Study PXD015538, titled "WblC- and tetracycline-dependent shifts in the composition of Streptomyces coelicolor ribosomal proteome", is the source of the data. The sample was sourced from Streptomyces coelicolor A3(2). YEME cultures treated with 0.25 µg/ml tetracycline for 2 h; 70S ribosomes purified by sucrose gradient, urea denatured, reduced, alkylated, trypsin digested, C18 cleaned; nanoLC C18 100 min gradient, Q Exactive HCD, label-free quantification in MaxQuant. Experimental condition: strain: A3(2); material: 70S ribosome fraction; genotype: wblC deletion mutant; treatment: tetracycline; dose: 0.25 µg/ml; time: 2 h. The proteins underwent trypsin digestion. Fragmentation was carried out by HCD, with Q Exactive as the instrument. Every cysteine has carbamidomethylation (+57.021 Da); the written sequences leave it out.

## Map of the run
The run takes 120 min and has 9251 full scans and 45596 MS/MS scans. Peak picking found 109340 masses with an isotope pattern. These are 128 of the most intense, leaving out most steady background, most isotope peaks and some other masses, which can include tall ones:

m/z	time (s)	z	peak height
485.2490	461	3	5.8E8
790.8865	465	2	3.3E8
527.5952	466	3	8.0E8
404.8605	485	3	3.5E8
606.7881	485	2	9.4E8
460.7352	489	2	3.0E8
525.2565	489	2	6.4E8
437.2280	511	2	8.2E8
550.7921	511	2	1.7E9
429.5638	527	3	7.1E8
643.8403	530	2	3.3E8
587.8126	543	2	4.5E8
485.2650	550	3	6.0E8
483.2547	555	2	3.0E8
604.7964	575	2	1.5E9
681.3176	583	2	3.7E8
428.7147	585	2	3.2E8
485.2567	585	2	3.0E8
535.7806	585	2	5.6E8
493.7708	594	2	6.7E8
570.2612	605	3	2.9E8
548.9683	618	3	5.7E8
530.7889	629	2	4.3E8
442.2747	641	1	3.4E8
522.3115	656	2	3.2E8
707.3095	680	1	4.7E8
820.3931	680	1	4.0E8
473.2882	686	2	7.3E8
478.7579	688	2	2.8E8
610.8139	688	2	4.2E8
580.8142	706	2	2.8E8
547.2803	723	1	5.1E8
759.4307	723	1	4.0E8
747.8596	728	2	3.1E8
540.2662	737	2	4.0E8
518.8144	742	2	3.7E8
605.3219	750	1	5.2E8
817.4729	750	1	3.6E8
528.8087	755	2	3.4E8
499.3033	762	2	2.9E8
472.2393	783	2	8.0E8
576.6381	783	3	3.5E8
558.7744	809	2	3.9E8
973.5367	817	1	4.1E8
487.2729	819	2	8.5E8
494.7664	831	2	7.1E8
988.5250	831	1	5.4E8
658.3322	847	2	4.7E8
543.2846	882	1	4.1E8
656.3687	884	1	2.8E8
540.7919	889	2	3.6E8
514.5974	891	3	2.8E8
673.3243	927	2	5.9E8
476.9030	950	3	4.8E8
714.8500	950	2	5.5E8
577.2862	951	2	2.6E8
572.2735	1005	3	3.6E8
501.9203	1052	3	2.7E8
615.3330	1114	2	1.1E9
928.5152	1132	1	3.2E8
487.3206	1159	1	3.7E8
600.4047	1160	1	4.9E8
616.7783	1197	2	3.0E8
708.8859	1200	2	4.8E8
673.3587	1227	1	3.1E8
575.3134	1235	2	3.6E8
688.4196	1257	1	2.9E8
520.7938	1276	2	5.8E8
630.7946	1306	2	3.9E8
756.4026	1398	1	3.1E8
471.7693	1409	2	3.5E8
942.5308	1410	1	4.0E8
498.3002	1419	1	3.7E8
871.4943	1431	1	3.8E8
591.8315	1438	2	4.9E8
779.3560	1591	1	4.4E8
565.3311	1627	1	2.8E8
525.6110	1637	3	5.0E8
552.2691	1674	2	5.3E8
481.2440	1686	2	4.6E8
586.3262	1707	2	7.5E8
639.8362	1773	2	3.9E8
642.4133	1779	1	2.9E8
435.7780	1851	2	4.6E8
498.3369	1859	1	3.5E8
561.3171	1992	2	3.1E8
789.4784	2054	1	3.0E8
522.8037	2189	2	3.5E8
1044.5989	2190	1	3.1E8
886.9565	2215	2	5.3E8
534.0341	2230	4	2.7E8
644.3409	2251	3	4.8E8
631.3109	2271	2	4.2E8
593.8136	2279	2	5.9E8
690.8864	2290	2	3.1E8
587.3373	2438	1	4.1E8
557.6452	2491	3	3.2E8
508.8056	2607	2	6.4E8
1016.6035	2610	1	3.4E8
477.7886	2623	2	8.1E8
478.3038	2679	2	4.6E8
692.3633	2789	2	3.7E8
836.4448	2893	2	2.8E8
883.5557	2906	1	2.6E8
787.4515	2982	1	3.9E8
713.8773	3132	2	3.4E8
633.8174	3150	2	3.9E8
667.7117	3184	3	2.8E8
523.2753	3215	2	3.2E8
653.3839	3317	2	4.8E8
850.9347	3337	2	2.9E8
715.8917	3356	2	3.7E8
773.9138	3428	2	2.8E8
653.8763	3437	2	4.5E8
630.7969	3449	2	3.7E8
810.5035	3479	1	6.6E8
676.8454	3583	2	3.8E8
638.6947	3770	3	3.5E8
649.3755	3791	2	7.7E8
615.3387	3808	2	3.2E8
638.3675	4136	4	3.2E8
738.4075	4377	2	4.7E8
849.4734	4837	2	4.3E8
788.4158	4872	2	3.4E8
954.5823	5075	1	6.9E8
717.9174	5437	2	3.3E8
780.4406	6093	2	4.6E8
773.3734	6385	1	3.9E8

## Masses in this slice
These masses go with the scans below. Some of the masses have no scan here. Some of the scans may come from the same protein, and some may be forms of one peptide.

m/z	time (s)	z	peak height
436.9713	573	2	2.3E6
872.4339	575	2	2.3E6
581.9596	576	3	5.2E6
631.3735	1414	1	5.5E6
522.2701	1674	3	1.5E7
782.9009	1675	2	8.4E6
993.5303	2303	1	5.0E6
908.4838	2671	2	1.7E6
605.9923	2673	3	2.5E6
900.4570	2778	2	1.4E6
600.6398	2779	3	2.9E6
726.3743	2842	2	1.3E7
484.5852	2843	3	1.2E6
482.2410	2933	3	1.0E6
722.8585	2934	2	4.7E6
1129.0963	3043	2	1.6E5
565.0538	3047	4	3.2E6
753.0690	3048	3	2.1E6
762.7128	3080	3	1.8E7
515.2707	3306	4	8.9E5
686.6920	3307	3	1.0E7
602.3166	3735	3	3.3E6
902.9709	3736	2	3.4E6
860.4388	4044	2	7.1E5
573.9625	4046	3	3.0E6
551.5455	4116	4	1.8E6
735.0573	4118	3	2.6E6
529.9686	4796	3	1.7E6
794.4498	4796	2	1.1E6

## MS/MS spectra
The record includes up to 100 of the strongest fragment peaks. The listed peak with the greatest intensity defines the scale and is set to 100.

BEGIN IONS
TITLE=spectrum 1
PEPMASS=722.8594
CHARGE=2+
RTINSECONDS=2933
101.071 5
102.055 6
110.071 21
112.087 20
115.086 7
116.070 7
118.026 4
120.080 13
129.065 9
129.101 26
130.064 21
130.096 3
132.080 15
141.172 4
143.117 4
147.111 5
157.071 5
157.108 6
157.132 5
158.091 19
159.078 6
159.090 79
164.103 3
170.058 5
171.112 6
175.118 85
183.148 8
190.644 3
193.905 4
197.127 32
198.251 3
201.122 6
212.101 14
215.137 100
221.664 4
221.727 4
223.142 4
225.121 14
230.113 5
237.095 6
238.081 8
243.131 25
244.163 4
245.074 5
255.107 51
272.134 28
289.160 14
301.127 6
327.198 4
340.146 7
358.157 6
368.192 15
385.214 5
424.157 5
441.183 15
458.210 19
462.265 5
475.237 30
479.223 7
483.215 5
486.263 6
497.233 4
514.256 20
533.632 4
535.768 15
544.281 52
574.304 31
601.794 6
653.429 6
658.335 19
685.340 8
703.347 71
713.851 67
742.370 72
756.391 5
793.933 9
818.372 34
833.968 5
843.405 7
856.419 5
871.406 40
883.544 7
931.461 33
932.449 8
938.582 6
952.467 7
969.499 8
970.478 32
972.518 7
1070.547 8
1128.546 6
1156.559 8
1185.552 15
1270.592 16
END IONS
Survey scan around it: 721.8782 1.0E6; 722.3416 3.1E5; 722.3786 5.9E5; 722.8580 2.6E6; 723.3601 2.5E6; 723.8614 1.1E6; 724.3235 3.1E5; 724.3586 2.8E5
Marked peaks: 175.118 y1+ +R; 289.160 y2+ +N; 475.237 y3+ +W; 574.304 y4+ +V; 703.347 y5+ +E; 818.372 y6+ +D; 931.461 y7+ +L; 544.281 y8++ +R; 601.794 y9++ +D; 658.335 y10++ +I; 243.131 b2+ +EI; 358.157 b3+ +D; 514.256 b4+ +R; 742.370 b6+ +LD; 871.406 b7+ +E; 970.478 b8+ +V; 1156.559 b9+ +W; 1270.592 b10+ +N; 157.108 y1-H2O+; 158.091 y1-NH3+; 272.134 y2-NH3+; 458.210 y3-NH3+; 685.340 y5-H2O+; 535.768 y8-NH3++; 1185.552 y9-NH3+; 225.121 b2-H2O+; 340.146 b3-H2O+; 497.233 b4-NH3+; 952.467 b8-H2O+; 102.055 a1+; 215.137 a2+; 486.263 a4+; 713.851 precursor-H2O++; 245.074 internal DE; 301.127 internal WN; 385.214 internal IDR; 112.087 immonium R-NH3; 159.090 immonium W
Likeliest peptide: EIDRLDEVWNR (99%)
Source protein: DNA-directed RNA polymerase subunit beta' (rpoC, Q8CJT1)

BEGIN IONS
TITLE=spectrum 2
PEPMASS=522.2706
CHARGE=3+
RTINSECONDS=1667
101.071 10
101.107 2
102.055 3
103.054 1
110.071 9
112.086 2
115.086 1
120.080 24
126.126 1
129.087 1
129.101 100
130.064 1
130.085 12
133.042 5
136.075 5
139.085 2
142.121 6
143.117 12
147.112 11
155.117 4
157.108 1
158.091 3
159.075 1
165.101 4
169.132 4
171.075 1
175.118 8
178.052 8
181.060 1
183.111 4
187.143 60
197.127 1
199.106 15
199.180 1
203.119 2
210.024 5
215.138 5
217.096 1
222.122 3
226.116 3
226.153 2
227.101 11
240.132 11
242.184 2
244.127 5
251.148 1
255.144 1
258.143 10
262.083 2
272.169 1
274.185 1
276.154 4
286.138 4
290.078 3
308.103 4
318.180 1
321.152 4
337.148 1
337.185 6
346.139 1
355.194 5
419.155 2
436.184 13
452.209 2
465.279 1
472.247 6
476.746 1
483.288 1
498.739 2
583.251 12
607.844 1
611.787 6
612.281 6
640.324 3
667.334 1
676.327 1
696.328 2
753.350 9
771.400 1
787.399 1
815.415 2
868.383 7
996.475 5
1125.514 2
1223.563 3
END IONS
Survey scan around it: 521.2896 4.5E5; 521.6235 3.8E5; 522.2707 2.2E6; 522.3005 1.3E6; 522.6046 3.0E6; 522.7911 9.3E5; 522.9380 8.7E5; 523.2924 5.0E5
Marked peaks: 147.112 y1+ +K; 276.154 y2+ +E; 436.184 y3+ +C; 583.251 y4+ +F; 696.328 y5+ +L; 753.350 y6+ +G; 868.383 y7+ +D; 996.475 y8+ +K; 498.739 y8++; 1125.514 y9+ +E; 611.787 y10++ +P; 215.138 b2+ +TL; 129.101 y1-H2O+; 130.085 y1-NH3+; 258.143 y2-H2O+; 419.155 y3-NH3+; 197.127 b2-H2O+; 187.143 a2+; 286.138 internal DGL; 318.180 internal GLF; 337.185 internal KPE-H2O; 355.194 internal KPE; 483.288 internal KPEK; 640.324 internal PEKDGL; 101.107 immonium K; 102.055 immonium E; 120.080 immonium F; 133.042 immonium C(cam)
Likeliest peptide: TLKPEKDGLFCEK (99%)
Source protein: DNA-directed RNA polymerase subunit beta' (rpoC, Q8CJT1)

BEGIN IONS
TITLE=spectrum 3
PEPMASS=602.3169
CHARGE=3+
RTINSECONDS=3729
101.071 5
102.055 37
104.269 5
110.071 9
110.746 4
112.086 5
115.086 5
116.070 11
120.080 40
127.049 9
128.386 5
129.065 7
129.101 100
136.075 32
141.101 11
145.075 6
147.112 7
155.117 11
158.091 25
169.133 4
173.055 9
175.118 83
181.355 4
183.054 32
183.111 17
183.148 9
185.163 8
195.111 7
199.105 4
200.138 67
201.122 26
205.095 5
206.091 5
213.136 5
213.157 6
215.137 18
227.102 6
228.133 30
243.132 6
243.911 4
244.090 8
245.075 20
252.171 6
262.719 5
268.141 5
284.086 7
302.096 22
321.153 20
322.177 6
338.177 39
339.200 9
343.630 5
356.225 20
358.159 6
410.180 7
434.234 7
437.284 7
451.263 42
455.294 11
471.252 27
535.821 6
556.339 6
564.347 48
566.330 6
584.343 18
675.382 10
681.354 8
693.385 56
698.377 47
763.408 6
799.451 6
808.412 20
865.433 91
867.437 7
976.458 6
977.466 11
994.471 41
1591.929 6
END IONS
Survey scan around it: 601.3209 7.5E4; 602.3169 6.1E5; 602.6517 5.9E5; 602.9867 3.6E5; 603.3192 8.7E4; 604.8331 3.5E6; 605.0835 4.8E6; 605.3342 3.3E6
Marked peaks: 175.118 y1+ +R; 338.177 y2+ +Y; 451.263 y3+ +L; 564.347 y4+ +L; 693.385 y5+ +E; 808.412 y6+ +D; 865.433 y7+ +G; 994.471 y8+ +E; 228.133 b2+ +NL; 356.225 b3+ +K; 455.294 b4+ +V; 698.377 b6+ +QD; 158.091 y1-NH3+; 321.153 y2-NH3+; 434.234 y3-NH3+; 675.382 y5-H2O+; 976.458 y8-H2O+; 339.200 b3-NH3+; 437.284 b4-H2O+; 566.330 b5-NH3+; 681.354 b6-NH3+; 200.138 a2+; 173.055 internal GD; 215.137 internal LE-CO; 243.132 internal LE; 244.090 internal QD; 245.075 internal DE; 284.086 internal EGD-H2O; 302.096 internal EGD; 358.159 internal DLE; 471.252 internal KVQD; 101.071 immonium Q; 102.055 immonium E; 112.086 immonium R-NH3; 136.075 immonium Y
Likeliest peptide: NLKVQDLEGDELLYR (99%)
Source protein: DNA-directed RNA polymerase subunit beta' (rpoC, Q8CJT1)

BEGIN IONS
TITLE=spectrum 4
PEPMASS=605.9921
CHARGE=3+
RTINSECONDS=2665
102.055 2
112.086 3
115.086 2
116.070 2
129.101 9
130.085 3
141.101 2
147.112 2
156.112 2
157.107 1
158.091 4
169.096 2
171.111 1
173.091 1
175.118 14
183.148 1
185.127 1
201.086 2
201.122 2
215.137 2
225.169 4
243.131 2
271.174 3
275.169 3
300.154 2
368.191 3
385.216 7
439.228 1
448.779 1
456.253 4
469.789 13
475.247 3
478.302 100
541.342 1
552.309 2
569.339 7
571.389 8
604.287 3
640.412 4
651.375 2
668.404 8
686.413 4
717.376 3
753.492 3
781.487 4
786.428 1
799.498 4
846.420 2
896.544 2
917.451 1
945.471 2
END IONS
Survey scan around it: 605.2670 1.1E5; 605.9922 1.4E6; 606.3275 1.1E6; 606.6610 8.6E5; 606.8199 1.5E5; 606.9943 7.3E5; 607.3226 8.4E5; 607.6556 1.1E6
Marked peaks: 147.112 y1+ +K; 275.169 y3+ +GA; 475.247 y5+ +AE; 604.287 y6+ +E; 717.376 y7+ +L; 846.420 y8+ +E; 917.451 y9+ +A; 786.428 b7+; 129.101 y1-H2O+; 130.085 y1-NH3+; 201.122 y2-NH3+; 102.055 immonium E
Likeliest peptide: AKKLETDLAELEAEGAK (90%)
Source protein: DNA-directed RNA polymerase subunit beta' (rpoC, Q8CJT1)

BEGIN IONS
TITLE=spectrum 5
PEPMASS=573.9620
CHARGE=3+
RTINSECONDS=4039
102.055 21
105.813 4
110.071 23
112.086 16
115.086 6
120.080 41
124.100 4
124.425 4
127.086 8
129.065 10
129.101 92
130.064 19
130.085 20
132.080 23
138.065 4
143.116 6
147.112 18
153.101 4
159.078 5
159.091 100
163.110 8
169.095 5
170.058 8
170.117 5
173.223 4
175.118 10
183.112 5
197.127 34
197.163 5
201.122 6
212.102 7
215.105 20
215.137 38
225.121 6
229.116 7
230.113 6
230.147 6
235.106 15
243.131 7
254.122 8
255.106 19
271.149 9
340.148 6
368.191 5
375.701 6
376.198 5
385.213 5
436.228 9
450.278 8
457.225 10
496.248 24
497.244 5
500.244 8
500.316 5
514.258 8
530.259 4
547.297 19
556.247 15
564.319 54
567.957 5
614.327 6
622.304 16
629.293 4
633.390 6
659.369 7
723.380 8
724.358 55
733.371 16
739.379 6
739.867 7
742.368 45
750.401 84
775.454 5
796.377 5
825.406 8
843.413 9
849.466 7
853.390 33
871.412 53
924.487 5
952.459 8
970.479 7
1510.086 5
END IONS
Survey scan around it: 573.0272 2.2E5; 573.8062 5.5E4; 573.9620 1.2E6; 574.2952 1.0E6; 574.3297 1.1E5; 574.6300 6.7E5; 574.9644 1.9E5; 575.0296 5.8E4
Compared with scan 1, this peptide measures about 275.16 Da heavier. Recurring here: that scan's b2+, b4+, b6+, b7+ and b8+. Shifted by that mass, divided by the ion's charge: scan 1's y1+ to 450.278 (y3+ here), y2+ to 564.319 (y4+ here), y3+ to 750.401 (y5+ here), y4+ to 849.466 (y6+ here), y9++ to 739.379 (y11++ here).
Marked peaks: 147.112 y1+ +K; 450.278 y3+ +RF; 564.319 y4+ +N; 750.401 y5+ +W; 375.701 y5++; 849.466 y6+ +V; 739.379 y11++; 243.131 b2+ +EI; 514.258 b4+ +DR; 742.368 b6+ +LD; 871.412 b7+ +E; 970.479 b8+ +V; 129.101 y1-H2O+; 130.085 y1-NH3+; 547.297 y4-NH3+; 733.371 y5-NH3+; 225.121 b2-H2O+; 340.148 b3-H2O+; 496.248 b4-H2O+; 724.358 b6-H2O+; 853.390 b7-H2O+; 952.459 b8-H2O+; 102.055 a1+; 215.137 a2+; 843.413 a7+; 567.957 precursor-H2O+++; 201.122 internal ID-CO; 229.116 internal ID; 271.149 internal NR; 457.225 internal WNR; 500.244 internal DRLD; 112.086 immonium R-NH3; 120.080 immonium F; 159.091 immonium W
Likeliest peptide: EIDRLDEVWNRFK (99%)
Source protein: DNA-directed RNA polymerase subunit beta' (rpoC, Q8CJT1)

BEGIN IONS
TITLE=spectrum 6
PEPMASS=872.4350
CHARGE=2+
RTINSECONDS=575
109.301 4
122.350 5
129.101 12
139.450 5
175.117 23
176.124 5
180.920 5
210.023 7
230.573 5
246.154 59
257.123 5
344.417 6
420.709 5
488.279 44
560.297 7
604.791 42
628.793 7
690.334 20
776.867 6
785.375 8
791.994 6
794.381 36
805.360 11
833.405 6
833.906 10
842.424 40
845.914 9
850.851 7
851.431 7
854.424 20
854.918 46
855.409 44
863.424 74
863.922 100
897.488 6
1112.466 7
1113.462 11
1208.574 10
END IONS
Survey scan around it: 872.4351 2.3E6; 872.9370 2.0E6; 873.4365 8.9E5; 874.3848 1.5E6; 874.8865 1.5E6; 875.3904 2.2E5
Marked peaks: 175.117 y1+ +R; 246.154 y2+ +A; 488.279 y4+ +LE; 690.334 y6+ +SD; 805.360 y7+ +D; 257.123 b2+ +QQ; 628.793 b10++; 785.375 b13++ +LEA; 776.867 b13-NH3++; 863.424 precursor-H2O++; 863.922 precursor-NH3++
Likeliest peptide: QQIEQRRDSDLEAR (90%)
Source protein: DNA-directed RNA polymerase subunit beta' (rpoC, Q8CJT1)

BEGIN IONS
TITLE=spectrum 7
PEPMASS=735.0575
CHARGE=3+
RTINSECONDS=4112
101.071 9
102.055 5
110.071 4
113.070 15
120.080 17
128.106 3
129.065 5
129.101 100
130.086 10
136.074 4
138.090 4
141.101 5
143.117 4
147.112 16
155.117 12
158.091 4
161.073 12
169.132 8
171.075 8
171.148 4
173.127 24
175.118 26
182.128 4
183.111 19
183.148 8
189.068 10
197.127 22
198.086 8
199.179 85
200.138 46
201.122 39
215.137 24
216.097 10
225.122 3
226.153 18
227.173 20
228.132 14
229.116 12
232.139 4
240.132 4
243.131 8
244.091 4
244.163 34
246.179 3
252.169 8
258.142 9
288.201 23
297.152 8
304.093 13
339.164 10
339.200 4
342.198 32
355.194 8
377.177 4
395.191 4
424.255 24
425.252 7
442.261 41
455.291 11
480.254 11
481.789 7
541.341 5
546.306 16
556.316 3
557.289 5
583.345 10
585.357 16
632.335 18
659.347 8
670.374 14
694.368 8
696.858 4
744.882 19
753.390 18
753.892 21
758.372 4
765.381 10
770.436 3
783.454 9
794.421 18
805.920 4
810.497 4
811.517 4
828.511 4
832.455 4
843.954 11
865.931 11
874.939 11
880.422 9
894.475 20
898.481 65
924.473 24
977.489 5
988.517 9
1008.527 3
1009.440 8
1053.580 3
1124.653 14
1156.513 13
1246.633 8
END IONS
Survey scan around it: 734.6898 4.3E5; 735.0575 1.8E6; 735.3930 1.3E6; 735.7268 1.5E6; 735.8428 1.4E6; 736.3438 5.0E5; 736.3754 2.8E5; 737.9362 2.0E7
Against scan 3, the neutral mass is about 398.22 Da heavier. Shared peaks include that scan's b2+, b4+ and y1+.
Marked peaks: 175.118 y1+ +R; 288.201 y2+ +L; 425.252 y6++; 481.789 y7++ +L; 546.306 y8++ +E; 632.335 y10++ +GD; 696.858 y11++ +E; 753.390 y12++ +L; 874.939 y14++ +QD; 924.473 y15++ +V; 988.517 y16++ +K; 659.347 y16+++; 228.132 b2+ +NL; 455.291 b4+ +KV; 583.345 b5+ +Q; 158.091 y1-NH3+; 556.316 y4-NH3+; 832.455 y6-NH3+; 1246.633 y10-NH3+; 744.882 y12-NH3++; 865.931 y14-H2O++; 339.200 b3-NH3+; 794.421 b7-NH3+; 200.138 a2+; 101.071 immonium Q; 102.055 immonium E; 136.074 immonium Y; 753.892 y12++ M+1
Likeliest peptide: NLKVQDLEGDELLYRELR (99%)
Source protein: DNA-directed RNA polymerase subunit beta' (rpoC, Q8CJT1)

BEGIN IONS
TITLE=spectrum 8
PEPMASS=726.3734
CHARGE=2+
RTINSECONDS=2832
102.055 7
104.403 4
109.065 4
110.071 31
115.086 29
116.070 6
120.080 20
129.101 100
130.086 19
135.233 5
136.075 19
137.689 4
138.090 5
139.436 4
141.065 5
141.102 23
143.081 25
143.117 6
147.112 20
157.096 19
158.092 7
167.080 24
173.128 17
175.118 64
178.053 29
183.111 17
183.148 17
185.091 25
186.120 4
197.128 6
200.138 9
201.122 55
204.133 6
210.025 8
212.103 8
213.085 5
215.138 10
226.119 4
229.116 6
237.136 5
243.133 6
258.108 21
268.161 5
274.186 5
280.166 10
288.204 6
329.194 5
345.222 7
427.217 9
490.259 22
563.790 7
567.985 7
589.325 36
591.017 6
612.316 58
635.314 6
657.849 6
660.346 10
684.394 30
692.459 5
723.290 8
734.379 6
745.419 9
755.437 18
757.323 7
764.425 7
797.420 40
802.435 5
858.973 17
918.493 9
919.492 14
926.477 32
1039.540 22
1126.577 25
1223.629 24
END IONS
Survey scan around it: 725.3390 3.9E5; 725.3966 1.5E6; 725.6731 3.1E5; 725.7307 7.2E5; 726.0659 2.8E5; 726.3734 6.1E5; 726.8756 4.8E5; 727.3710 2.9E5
Marked peaks: 175.118 y1+ +R; 490.259 y4+ +SVE; 589.325 y5+ +V; 797.420 y7+ +AH; 1039.540 y9+ +LE; 1126.577 y10+ +S; 563.790 y10++; 1223.629 y11+ +P; 612.316 y11++; 229.116 b2+ +DL; 158.092 y1-NH3+; 660.346 y12-NH3++; 201.122 a2+; 427.217 internal PSLE; 635.314 internal PSLEAH; 102.055 immonium E; 110.071 immonium H
Likeliest peptide: DLPSLEAHVSVER (99%)
Source protein: DNA-directed RNA polymerase subunit beta' (rpoC, Q8CJT1)

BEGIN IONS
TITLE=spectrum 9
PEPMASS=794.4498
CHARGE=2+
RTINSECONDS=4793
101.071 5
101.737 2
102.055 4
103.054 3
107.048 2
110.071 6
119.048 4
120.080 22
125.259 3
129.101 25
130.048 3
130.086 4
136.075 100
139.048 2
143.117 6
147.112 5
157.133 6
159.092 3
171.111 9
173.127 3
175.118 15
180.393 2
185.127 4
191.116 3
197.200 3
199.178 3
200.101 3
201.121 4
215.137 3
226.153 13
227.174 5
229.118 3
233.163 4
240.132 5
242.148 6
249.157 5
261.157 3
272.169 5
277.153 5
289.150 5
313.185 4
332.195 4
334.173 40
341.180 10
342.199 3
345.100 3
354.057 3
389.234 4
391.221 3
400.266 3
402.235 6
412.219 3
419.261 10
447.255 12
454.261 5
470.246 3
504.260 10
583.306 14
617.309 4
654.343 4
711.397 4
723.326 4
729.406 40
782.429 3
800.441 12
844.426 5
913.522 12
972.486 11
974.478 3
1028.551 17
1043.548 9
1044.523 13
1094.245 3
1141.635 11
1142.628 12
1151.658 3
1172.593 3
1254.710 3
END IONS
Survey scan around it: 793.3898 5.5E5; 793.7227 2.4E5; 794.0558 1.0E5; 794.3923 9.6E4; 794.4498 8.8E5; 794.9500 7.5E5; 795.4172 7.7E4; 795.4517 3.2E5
Marked peaks: 147.112 y1+ +K; 389.234 y3+ +LE; 504.260 y4+ +D; 729.406 y6+ +PK; 800.441 y7+ +A; 913.522 y8+ +L; 1028.551 y9+ +D; 1141.635 y10+ +L; 1254.710 y11+ +L; 171.111 b2+ +LG; 334.173 b3+ +Y; 447.255 b4+ +L; 129.101 y1-H2O+; 130.086 y1-NH3+; 711.397 y6-H2O+; 782.429 y7-H2O+; 143.117 a2+; 419.261 a4+; 157.133 internal LA-CO; 185.127 internal LA; 199.178 internal LL-CO; 201.121 internal LD-CO; 226.153 internal PK; 227.174 internal LL; 229.118 internal LD; 249.157 internal YL-CO; 277.153 internal YL; 341.180 internal PKD; 342.199 internal LLD; 454.261 internal PKDL; 583.306 internal PKDLE; 102.055 immonium E; 136.075 immonium Y
Likeliest peptide: LGYLLDLAPKDLEK (99%)
Source protein: DNA-directed RNA polymerase subunit beta' (rpoC, Q8CJT1)

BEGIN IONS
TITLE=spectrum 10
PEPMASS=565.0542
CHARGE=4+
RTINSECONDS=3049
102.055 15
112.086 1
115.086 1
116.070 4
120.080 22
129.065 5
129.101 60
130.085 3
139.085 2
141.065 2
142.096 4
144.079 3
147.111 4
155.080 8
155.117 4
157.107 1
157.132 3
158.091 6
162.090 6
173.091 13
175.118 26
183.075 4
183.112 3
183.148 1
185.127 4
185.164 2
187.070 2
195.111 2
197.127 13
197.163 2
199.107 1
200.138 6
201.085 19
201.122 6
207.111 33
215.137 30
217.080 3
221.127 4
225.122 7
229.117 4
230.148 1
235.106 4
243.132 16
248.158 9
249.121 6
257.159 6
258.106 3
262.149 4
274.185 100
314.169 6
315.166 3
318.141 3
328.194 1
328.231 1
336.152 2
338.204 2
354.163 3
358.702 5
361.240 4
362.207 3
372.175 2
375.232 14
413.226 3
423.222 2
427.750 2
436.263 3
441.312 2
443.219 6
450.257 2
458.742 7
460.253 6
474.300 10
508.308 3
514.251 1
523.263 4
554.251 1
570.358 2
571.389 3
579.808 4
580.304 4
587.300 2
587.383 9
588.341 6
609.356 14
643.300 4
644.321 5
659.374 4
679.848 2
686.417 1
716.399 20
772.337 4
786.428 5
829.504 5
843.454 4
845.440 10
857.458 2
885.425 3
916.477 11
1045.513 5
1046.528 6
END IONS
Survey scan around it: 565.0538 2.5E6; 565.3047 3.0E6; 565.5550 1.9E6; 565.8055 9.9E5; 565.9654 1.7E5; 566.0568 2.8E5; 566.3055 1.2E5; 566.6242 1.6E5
Relative to scan 4, this peptide measures about 441.23 Da heavier. The peaks in common include that scan's b7+. Shifted by that mass: scan 4's y1+ to 588.341 (y5+ here), y3+ to 716.399 (y7+ here), y5+ to 916.477 (y9+ here), y6+ to 1045.513 (y10+ here).
Marked peaks: 175.118 y1+ +R; 274.185 y2+ +V; 195.111 y3++ +D; 460.253 y4+ +A; 588.341 y5+ +K; 659.374 y6+ +A; 716.399 y7+ +G; 358.702 y7++; 845.440 y8+ +E; 423.222 y8++; 916.477 y9+ +A; 458.742 y9++; 1045.513 y10+ +E; 523.263 y10++; 579.808 y11++ +L; 644.321 y12++ +E; 679.848 y13++ +A; 200.138 b2+ +AK; 328.231 b3+ +K; 441.312 b4+ +L; 570.358 b5+ +E; 786.428 b7+ +TD; 450.257 b8++ +L; 157.107 y1-H2O+; 158.091 y1-NH3+; 257.159 y2-NH3+; 443.219 y4-NH3+; 514.251 y10-H2O++; 183.112 b2-NH3+; 258.106 internal AEG; 314.169 internal LAE; 315.166 internal KAD; 328.194 internal GAKA; 354.163 internal ELE-H2O; 372.175 internal ELE; 102.055 immonium E; 112.086 immonium R-NH3
Likeliest peptide: AKKLETDLAELEAEGAKADVR (99%)
Source protein: DNA-directed RNA polymerase subunit beta' (rpoC, Q8CJT1)

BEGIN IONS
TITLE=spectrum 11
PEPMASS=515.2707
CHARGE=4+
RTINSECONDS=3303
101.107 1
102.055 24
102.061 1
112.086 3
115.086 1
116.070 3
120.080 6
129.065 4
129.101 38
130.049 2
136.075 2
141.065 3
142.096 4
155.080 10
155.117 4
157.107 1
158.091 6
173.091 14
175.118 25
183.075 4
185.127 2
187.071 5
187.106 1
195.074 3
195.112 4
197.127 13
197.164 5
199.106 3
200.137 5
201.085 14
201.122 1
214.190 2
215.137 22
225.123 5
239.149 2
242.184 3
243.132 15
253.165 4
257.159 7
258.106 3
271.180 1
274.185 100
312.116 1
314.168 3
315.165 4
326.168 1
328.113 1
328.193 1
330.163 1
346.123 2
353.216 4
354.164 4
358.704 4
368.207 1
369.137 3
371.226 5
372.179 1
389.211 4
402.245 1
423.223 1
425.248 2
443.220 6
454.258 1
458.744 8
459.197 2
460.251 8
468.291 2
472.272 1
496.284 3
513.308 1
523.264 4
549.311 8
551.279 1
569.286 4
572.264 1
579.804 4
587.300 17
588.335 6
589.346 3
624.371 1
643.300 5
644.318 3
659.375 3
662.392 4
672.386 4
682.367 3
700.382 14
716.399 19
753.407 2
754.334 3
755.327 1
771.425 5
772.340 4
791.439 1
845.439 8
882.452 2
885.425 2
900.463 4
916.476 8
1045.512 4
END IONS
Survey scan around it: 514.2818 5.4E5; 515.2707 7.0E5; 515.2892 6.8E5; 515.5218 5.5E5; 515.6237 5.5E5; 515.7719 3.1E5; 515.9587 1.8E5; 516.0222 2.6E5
Against scan 10, the neutral mass is about 199.13 Da lighter. Shared peaks include scan 10's y8+, y8++, y9+, y9++, y10+, y10++, y11++ and y12++. Moved by the same mass: that scan's b4+ to 242.184 (b2+ here), b5+ to 371.226 (b3+ here), b7+ to 587.300 (b5+ here).
Marked peaks: 175.118 y1+ +R; 274.185 y2+ +V; 389.211 y3+ +D; 195.112 y3++; 460.251 y4+ +A; 588.335 y5+ +K; 659.375 y6+ +A; 716.399 y7+ +G; 358.704 y7++; 845.439 y8+ +E; 423.223 y8++; 916.476 y9+ +A; 458.744 y9++; 1045.512 y10+ +E; 523.264 y10++; 579.804 y11++ +L; 644.318 y12++ +E; 242.184 b2+ +KL; 371.226 b3+ +E; 472.272 b4+ +T; 587.300 b5+ +D; 700.382 b6+ +L; 771.425 b7+ +A; 900.463 b8+ +E; 157.107 y1-H2O+; 158.091 y1-NH3+; 257.159 y2-NH3+; 372.179 y3-NH3+; 443.220 y4-NH3+; 353.216 b3-H2O+; 454.258 b4-H2O+; 569.286 b5-H2O+; 682.367 b6-H2O+; 753.407 b7-H2O+; 882.452 b8-H2O+; 101.107 a1+; 214.190 a2+; 672.386 a6+; 129.065 internal GA; 173.091 internal AE-CO; 183.075 internal AE-H2O; 185.127 internal LA; 187.071 internal EG; 200.137 internal AK; 201.085 internal AE; 215.137 internal LE-CO; 225.123 internal LE-H2O; 243.132 internal LE; 258.106 internal AEG; 314.168 internal LAE; 315.165 internal KAD; 328.113 internal ETD-H2O; 328.193 internal GAKA; 330.163 internal TDL; 346.123 internal ETD; 102.055 immonium E; 112.086 immonium R-NH3
Likeliest peptide: KLETDLAELEAEGAKADVR (99%)
Source protein: DNA-directed RNA polymerase subunit beta' (rpoC, Q8CJT1)

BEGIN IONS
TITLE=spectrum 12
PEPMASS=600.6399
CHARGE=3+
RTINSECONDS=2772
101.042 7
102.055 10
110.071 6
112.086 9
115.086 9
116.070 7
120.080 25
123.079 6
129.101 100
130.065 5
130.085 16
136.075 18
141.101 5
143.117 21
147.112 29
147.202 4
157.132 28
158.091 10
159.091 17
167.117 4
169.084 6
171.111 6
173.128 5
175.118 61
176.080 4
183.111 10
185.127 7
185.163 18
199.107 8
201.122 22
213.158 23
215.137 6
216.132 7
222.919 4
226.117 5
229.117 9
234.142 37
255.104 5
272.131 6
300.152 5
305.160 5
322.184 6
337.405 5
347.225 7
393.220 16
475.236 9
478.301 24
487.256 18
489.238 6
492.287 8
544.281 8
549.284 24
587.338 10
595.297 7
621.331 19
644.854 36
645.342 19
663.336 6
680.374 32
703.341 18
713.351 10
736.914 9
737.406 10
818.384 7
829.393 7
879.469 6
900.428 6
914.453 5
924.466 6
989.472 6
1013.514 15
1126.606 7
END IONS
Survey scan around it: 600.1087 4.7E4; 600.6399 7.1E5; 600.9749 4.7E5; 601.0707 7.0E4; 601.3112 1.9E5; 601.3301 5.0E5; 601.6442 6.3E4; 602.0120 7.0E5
Against scan 1, this peptide measures about 355.19 Da heavier. Recurring here: scan 1's y1+, y3+, y5+, y6+ and y8++. Shifted by that mass: that scan's b3+ to 713.351 (b6+ here).
Marked peaks: 175.118 y1+ +R; 475.236 y3+ +WN; 703.341 y5+ +EV; 818.384 y6+ +D; 544.281 y8++ +RL; 713.351 b6+; 549.284 b9++ +RLD; 663.336 b11++ +EV; 158.091 y1-NH3+; 272.131 y2-NH3+; 102.055 immonium E; 112.086 immonium R-NH3; 159.091 immonium W
Likeliest peptide: AQREIDRLDEVWNR (90%)
Source protein: DNA-directed RNA polymerase subunit beta' (rpoC, Q8CJT1)

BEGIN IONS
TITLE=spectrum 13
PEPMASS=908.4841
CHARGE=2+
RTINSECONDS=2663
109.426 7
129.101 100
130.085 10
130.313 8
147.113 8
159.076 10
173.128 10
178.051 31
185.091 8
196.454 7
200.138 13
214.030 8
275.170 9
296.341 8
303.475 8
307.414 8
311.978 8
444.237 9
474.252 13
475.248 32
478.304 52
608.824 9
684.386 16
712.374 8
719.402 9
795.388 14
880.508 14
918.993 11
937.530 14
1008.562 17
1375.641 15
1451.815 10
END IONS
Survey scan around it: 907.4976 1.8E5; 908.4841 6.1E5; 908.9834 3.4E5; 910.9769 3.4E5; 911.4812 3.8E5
The same neutral mass as scan 4, in a different charge state and at about the same time. Shared peaks include scan 4's y1+, y3+ and y5+.
Marked peaks: 147.113 y1+ +K; 275.170 y3+ +GA; 475.248 y5+ +AE; 1375.641 y13+; 200.138 b2+ +AK; 129.101 y1-H2O+; 130.085 y1-NH3+
Likeliest peptide: AKKLETDLAELEAEGAK (90%)
Source protein: DNA-directed RNA polymerase subunit beta' (rpoC, Q8CJT1)

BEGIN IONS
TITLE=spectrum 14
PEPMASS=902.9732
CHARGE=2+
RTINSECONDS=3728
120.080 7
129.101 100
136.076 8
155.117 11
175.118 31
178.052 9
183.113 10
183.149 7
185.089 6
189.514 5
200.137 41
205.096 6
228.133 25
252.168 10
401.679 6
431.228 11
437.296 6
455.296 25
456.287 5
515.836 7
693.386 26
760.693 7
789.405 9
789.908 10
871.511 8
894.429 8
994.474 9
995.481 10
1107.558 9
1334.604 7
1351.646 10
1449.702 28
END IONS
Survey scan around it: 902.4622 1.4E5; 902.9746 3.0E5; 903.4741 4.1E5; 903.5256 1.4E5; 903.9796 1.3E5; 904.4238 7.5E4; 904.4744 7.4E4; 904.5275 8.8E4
Same neutral mass as scan 3, at another charge and at about the same time. Recurring here: scan 3's b2+, b4+, y1+, y5+ and y8+.
Marked peaks: 175.118 y1+ +R; 693.386 y5+; 994.474 y8+ +EGD; 1107.558 y9+ +L; 1449.702 y12+ +VQD; 789.405 y13++ +K; 228.133 b2+ +NL; 455.296 b4+ +KV; 200.137 a2+; 136.076 immonium Y; 789.908 y13++ M+1; 995.481 y8+ M+1
Likeliest peptide: NLKVQDLEGDELLYR (99%)
Source protein: DNA-directed RNA polymerase subunit beta' (rpoC, Q8CJT1)

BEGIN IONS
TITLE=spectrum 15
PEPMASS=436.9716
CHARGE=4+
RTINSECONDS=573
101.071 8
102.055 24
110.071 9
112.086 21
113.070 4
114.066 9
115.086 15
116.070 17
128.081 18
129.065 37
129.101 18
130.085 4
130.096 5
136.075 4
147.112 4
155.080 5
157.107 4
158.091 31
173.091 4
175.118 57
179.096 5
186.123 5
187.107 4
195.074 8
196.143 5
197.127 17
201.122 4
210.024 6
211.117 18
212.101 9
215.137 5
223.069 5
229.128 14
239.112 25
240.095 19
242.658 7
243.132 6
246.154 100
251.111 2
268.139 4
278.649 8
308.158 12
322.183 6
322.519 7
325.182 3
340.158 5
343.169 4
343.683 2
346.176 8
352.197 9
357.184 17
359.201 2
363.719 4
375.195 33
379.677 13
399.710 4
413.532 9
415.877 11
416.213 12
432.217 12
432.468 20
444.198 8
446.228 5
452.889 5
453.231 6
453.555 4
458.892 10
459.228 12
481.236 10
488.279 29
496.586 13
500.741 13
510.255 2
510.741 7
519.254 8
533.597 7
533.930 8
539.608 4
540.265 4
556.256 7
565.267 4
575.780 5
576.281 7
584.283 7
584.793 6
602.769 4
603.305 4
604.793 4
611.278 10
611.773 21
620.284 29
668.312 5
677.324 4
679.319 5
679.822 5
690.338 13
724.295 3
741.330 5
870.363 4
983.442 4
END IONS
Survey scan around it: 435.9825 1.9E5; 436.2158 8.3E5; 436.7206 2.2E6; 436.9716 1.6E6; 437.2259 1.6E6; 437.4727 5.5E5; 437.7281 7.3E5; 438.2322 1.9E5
Marked peaks: 175.118 y1+ +R; 246.154 y2+ +A; 375.195 y3+ +E; 488.279 y4+ +L; 603.305 y5+ +D; 690.338 y6+ +S; 481.236 y8++ +RD; 415.877 y10+++ +QR; 458.892 y11+++ +E; 496.586 y12+++ +I; 157.107 y1-H2O+; 158.091 y1-NH3+; 357.184 y3-H2O+; 179.096 y3-H2O++; 679.319 y11-NH3++; 239.112 b2-H2O+; 240.095 b2-NH3+; 352.197 b3-H2O+; 519.254 b8-NH3++; 620.284 b10-NH3++; 101.071 a1+; 229.128 a2+; 432.217 precursor-H2O++++; 432.468 precursor-NH3++++; 215.137 internal IE-CO; 243.132 internal IE; 102.055 immonium E; 112.086 immonium R-NH3; 416.213 y10+++ M+1; 459.228 y11+++ M+1; 679.822 y11-NH3++ M+1
Likeliest peptide: QQIEQRRDSDLEAR via the M+1 peak (99%)
Source protein: DNA-directed RNA polymerase subunit beta' (rpoC, Q8CJT1)

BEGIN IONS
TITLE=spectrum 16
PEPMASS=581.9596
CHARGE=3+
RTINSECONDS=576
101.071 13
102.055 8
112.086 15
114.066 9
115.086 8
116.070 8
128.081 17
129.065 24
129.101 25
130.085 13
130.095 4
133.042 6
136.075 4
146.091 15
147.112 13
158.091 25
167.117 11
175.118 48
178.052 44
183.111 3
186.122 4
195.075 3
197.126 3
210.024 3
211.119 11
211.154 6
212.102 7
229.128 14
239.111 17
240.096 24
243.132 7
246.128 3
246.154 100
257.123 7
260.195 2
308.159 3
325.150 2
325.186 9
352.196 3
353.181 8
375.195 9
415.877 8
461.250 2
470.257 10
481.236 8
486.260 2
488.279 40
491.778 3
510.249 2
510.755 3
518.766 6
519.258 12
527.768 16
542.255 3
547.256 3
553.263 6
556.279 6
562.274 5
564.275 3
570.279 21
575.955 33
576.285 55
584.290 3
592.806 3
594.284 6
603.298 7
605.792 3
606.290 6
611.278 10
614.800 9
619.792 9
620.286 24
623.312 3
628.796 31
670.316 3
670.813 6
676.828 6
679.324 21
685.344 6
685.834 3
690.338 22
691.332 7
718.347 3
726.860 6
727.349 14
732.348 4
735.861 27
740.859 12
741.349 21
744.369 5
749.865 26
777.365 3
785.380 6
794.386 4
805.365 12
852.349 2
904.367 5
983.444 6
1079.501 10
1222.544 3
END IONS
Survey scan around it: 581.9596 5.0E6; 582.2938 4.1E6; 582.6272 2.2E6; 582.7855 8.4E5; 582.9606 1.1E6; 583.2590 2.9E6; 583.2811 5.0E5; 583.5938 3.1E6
The same neutral mass as scan 6, at another charge and at about the same time. The peaks in common include that scan's b2+, b10++, b13++, y1+, y2+, y4+, y6+ and y7+.
Marked peaks: 175.118 y1+ +R; 246.154 y2+ +A; 375.195 y3+ +E; 488.279 y4+ +L; 603.298 y5+ +D; 690.338 y6+ +S; 805.365 y7+ +D; 481.236 y8++ +R; 623.312 y10++ +QR; 744.369 y12++ +IE; 257.123 b2+ +QQ; 470.257 b7++; 527.768 b8++ +D; 628.796 b10++ +SD; 685.344 b11++ +L; 749.865 b12++ +E; 785.380 b13++ +A; 158.091 y1-NH3+; 614.800 y10-NH3++; 679.324 y11-NH3++; 735.861 y12-NH3++; 239.111 b2-H2O+; 240.096 b2-NH3+; 352.196 b3-H2O+; 353.181 b3-NH3+; 461.250 b7-H2O++; 518.766 b8-H2O++; 519.258 b8-NH3++; 562.274 b9-H2O++; 619.792 b10-H2O++; 620.286 b10-NH3++; 676.828 b11-NH3++; 740.859 b12-H2O++; 741.349 b12-NH3++; 101.071 a1+; 229.128 a2+; 575.955 precursor-H2O+++; 576.285 precursor-NH3+++; 243.132 internal IE; 102.055 immonium E; 112.086 immonium R-NH3
Likeliest peptide: QQIEQRRDSDLEAR (99%)
Source protein: DNA-directed RNA polymerase subunit beta' (rpoC, Q8CJT1)

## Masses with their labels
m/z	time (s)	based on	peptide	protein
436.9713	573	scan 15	QQIEQRRDSDLEAR via the M+1 peak	rpoC
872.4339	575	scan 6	QQIEQRRDSDLEAR	rpoC
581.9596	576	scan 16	QQIEQRRDSDLEAR	rpoC
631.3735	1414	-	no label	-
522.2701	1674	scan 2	TLKPEKDGLFCEK	rpoC
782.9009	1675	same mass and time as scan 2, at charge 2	TLKPEKDGLFCEK	rpoC
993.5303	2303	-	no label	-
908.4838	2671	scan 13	AKKLETDLAELEAEGAK	rpoC
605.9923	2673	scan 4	AKKLETDLAELEAEGAK	rpoC
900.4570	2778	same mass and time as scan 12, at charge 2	AQREIDRLDEVWNR	rpoC
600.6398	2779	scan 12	AQREIDRLDEVWNR	rpoC
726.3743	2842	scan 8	DLPSLEAHVSVER	rpoC
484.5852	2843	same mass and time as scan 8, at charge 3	DLPSLEAHVSVER	rpoC
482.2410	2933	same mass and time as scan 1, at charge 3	EIDRLDEVWNR	rpoC
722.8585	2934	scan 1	EIDRLDEVWNR	rpoC
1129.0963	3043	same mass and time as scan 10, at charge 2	AKKLETDLAELEAEGAKADVR	rpoC
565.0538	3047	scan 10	AKKLETDLAELEAEGAKADVR	rpoC
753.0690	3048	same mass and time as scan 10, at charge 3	AKKLETDLAELEAEGAKADVR	rpoC
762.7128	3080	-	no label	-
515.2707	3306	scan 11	KLETDLAELEAEGAKADVR	rpoC
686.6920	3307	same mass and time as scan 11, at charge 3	KLETDLAELEAEGAKADVR	rpoC
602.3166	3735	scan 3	NLKVQDLEGDELLYR	rpoC
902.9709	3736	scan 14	NLKVQDLEGDELLYR	rpoC
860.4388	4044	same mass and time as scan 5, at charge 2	EIDRLDEVWNRFK	rpoC
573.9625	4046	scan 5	EIDRLDEVWNRFK	rpoC
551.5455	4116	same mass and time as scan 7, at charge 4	NLKVQDLEGDELLYRELR	rpoC
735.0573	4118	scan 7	NLKVQDLEGDELLYRELR	rpoC
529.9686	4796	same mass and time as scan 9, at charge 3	LGYLLDLAPKDLEK	rpoC
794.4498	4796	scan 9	LGYLLDLAPKDLEK	rpoC

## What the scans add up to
- Scans 1, 2, 3, 4, 5, 6, 7, 8, 9, 10, 11, 12, 13, 14, 15 and 16: 12 peptides of DNA-directed RNA polymerase subunit beta' (rpoC, Q8CJT1). These scans cover residues 38-50, 114-127, 147-194 and 212-245 of its 1299 residues.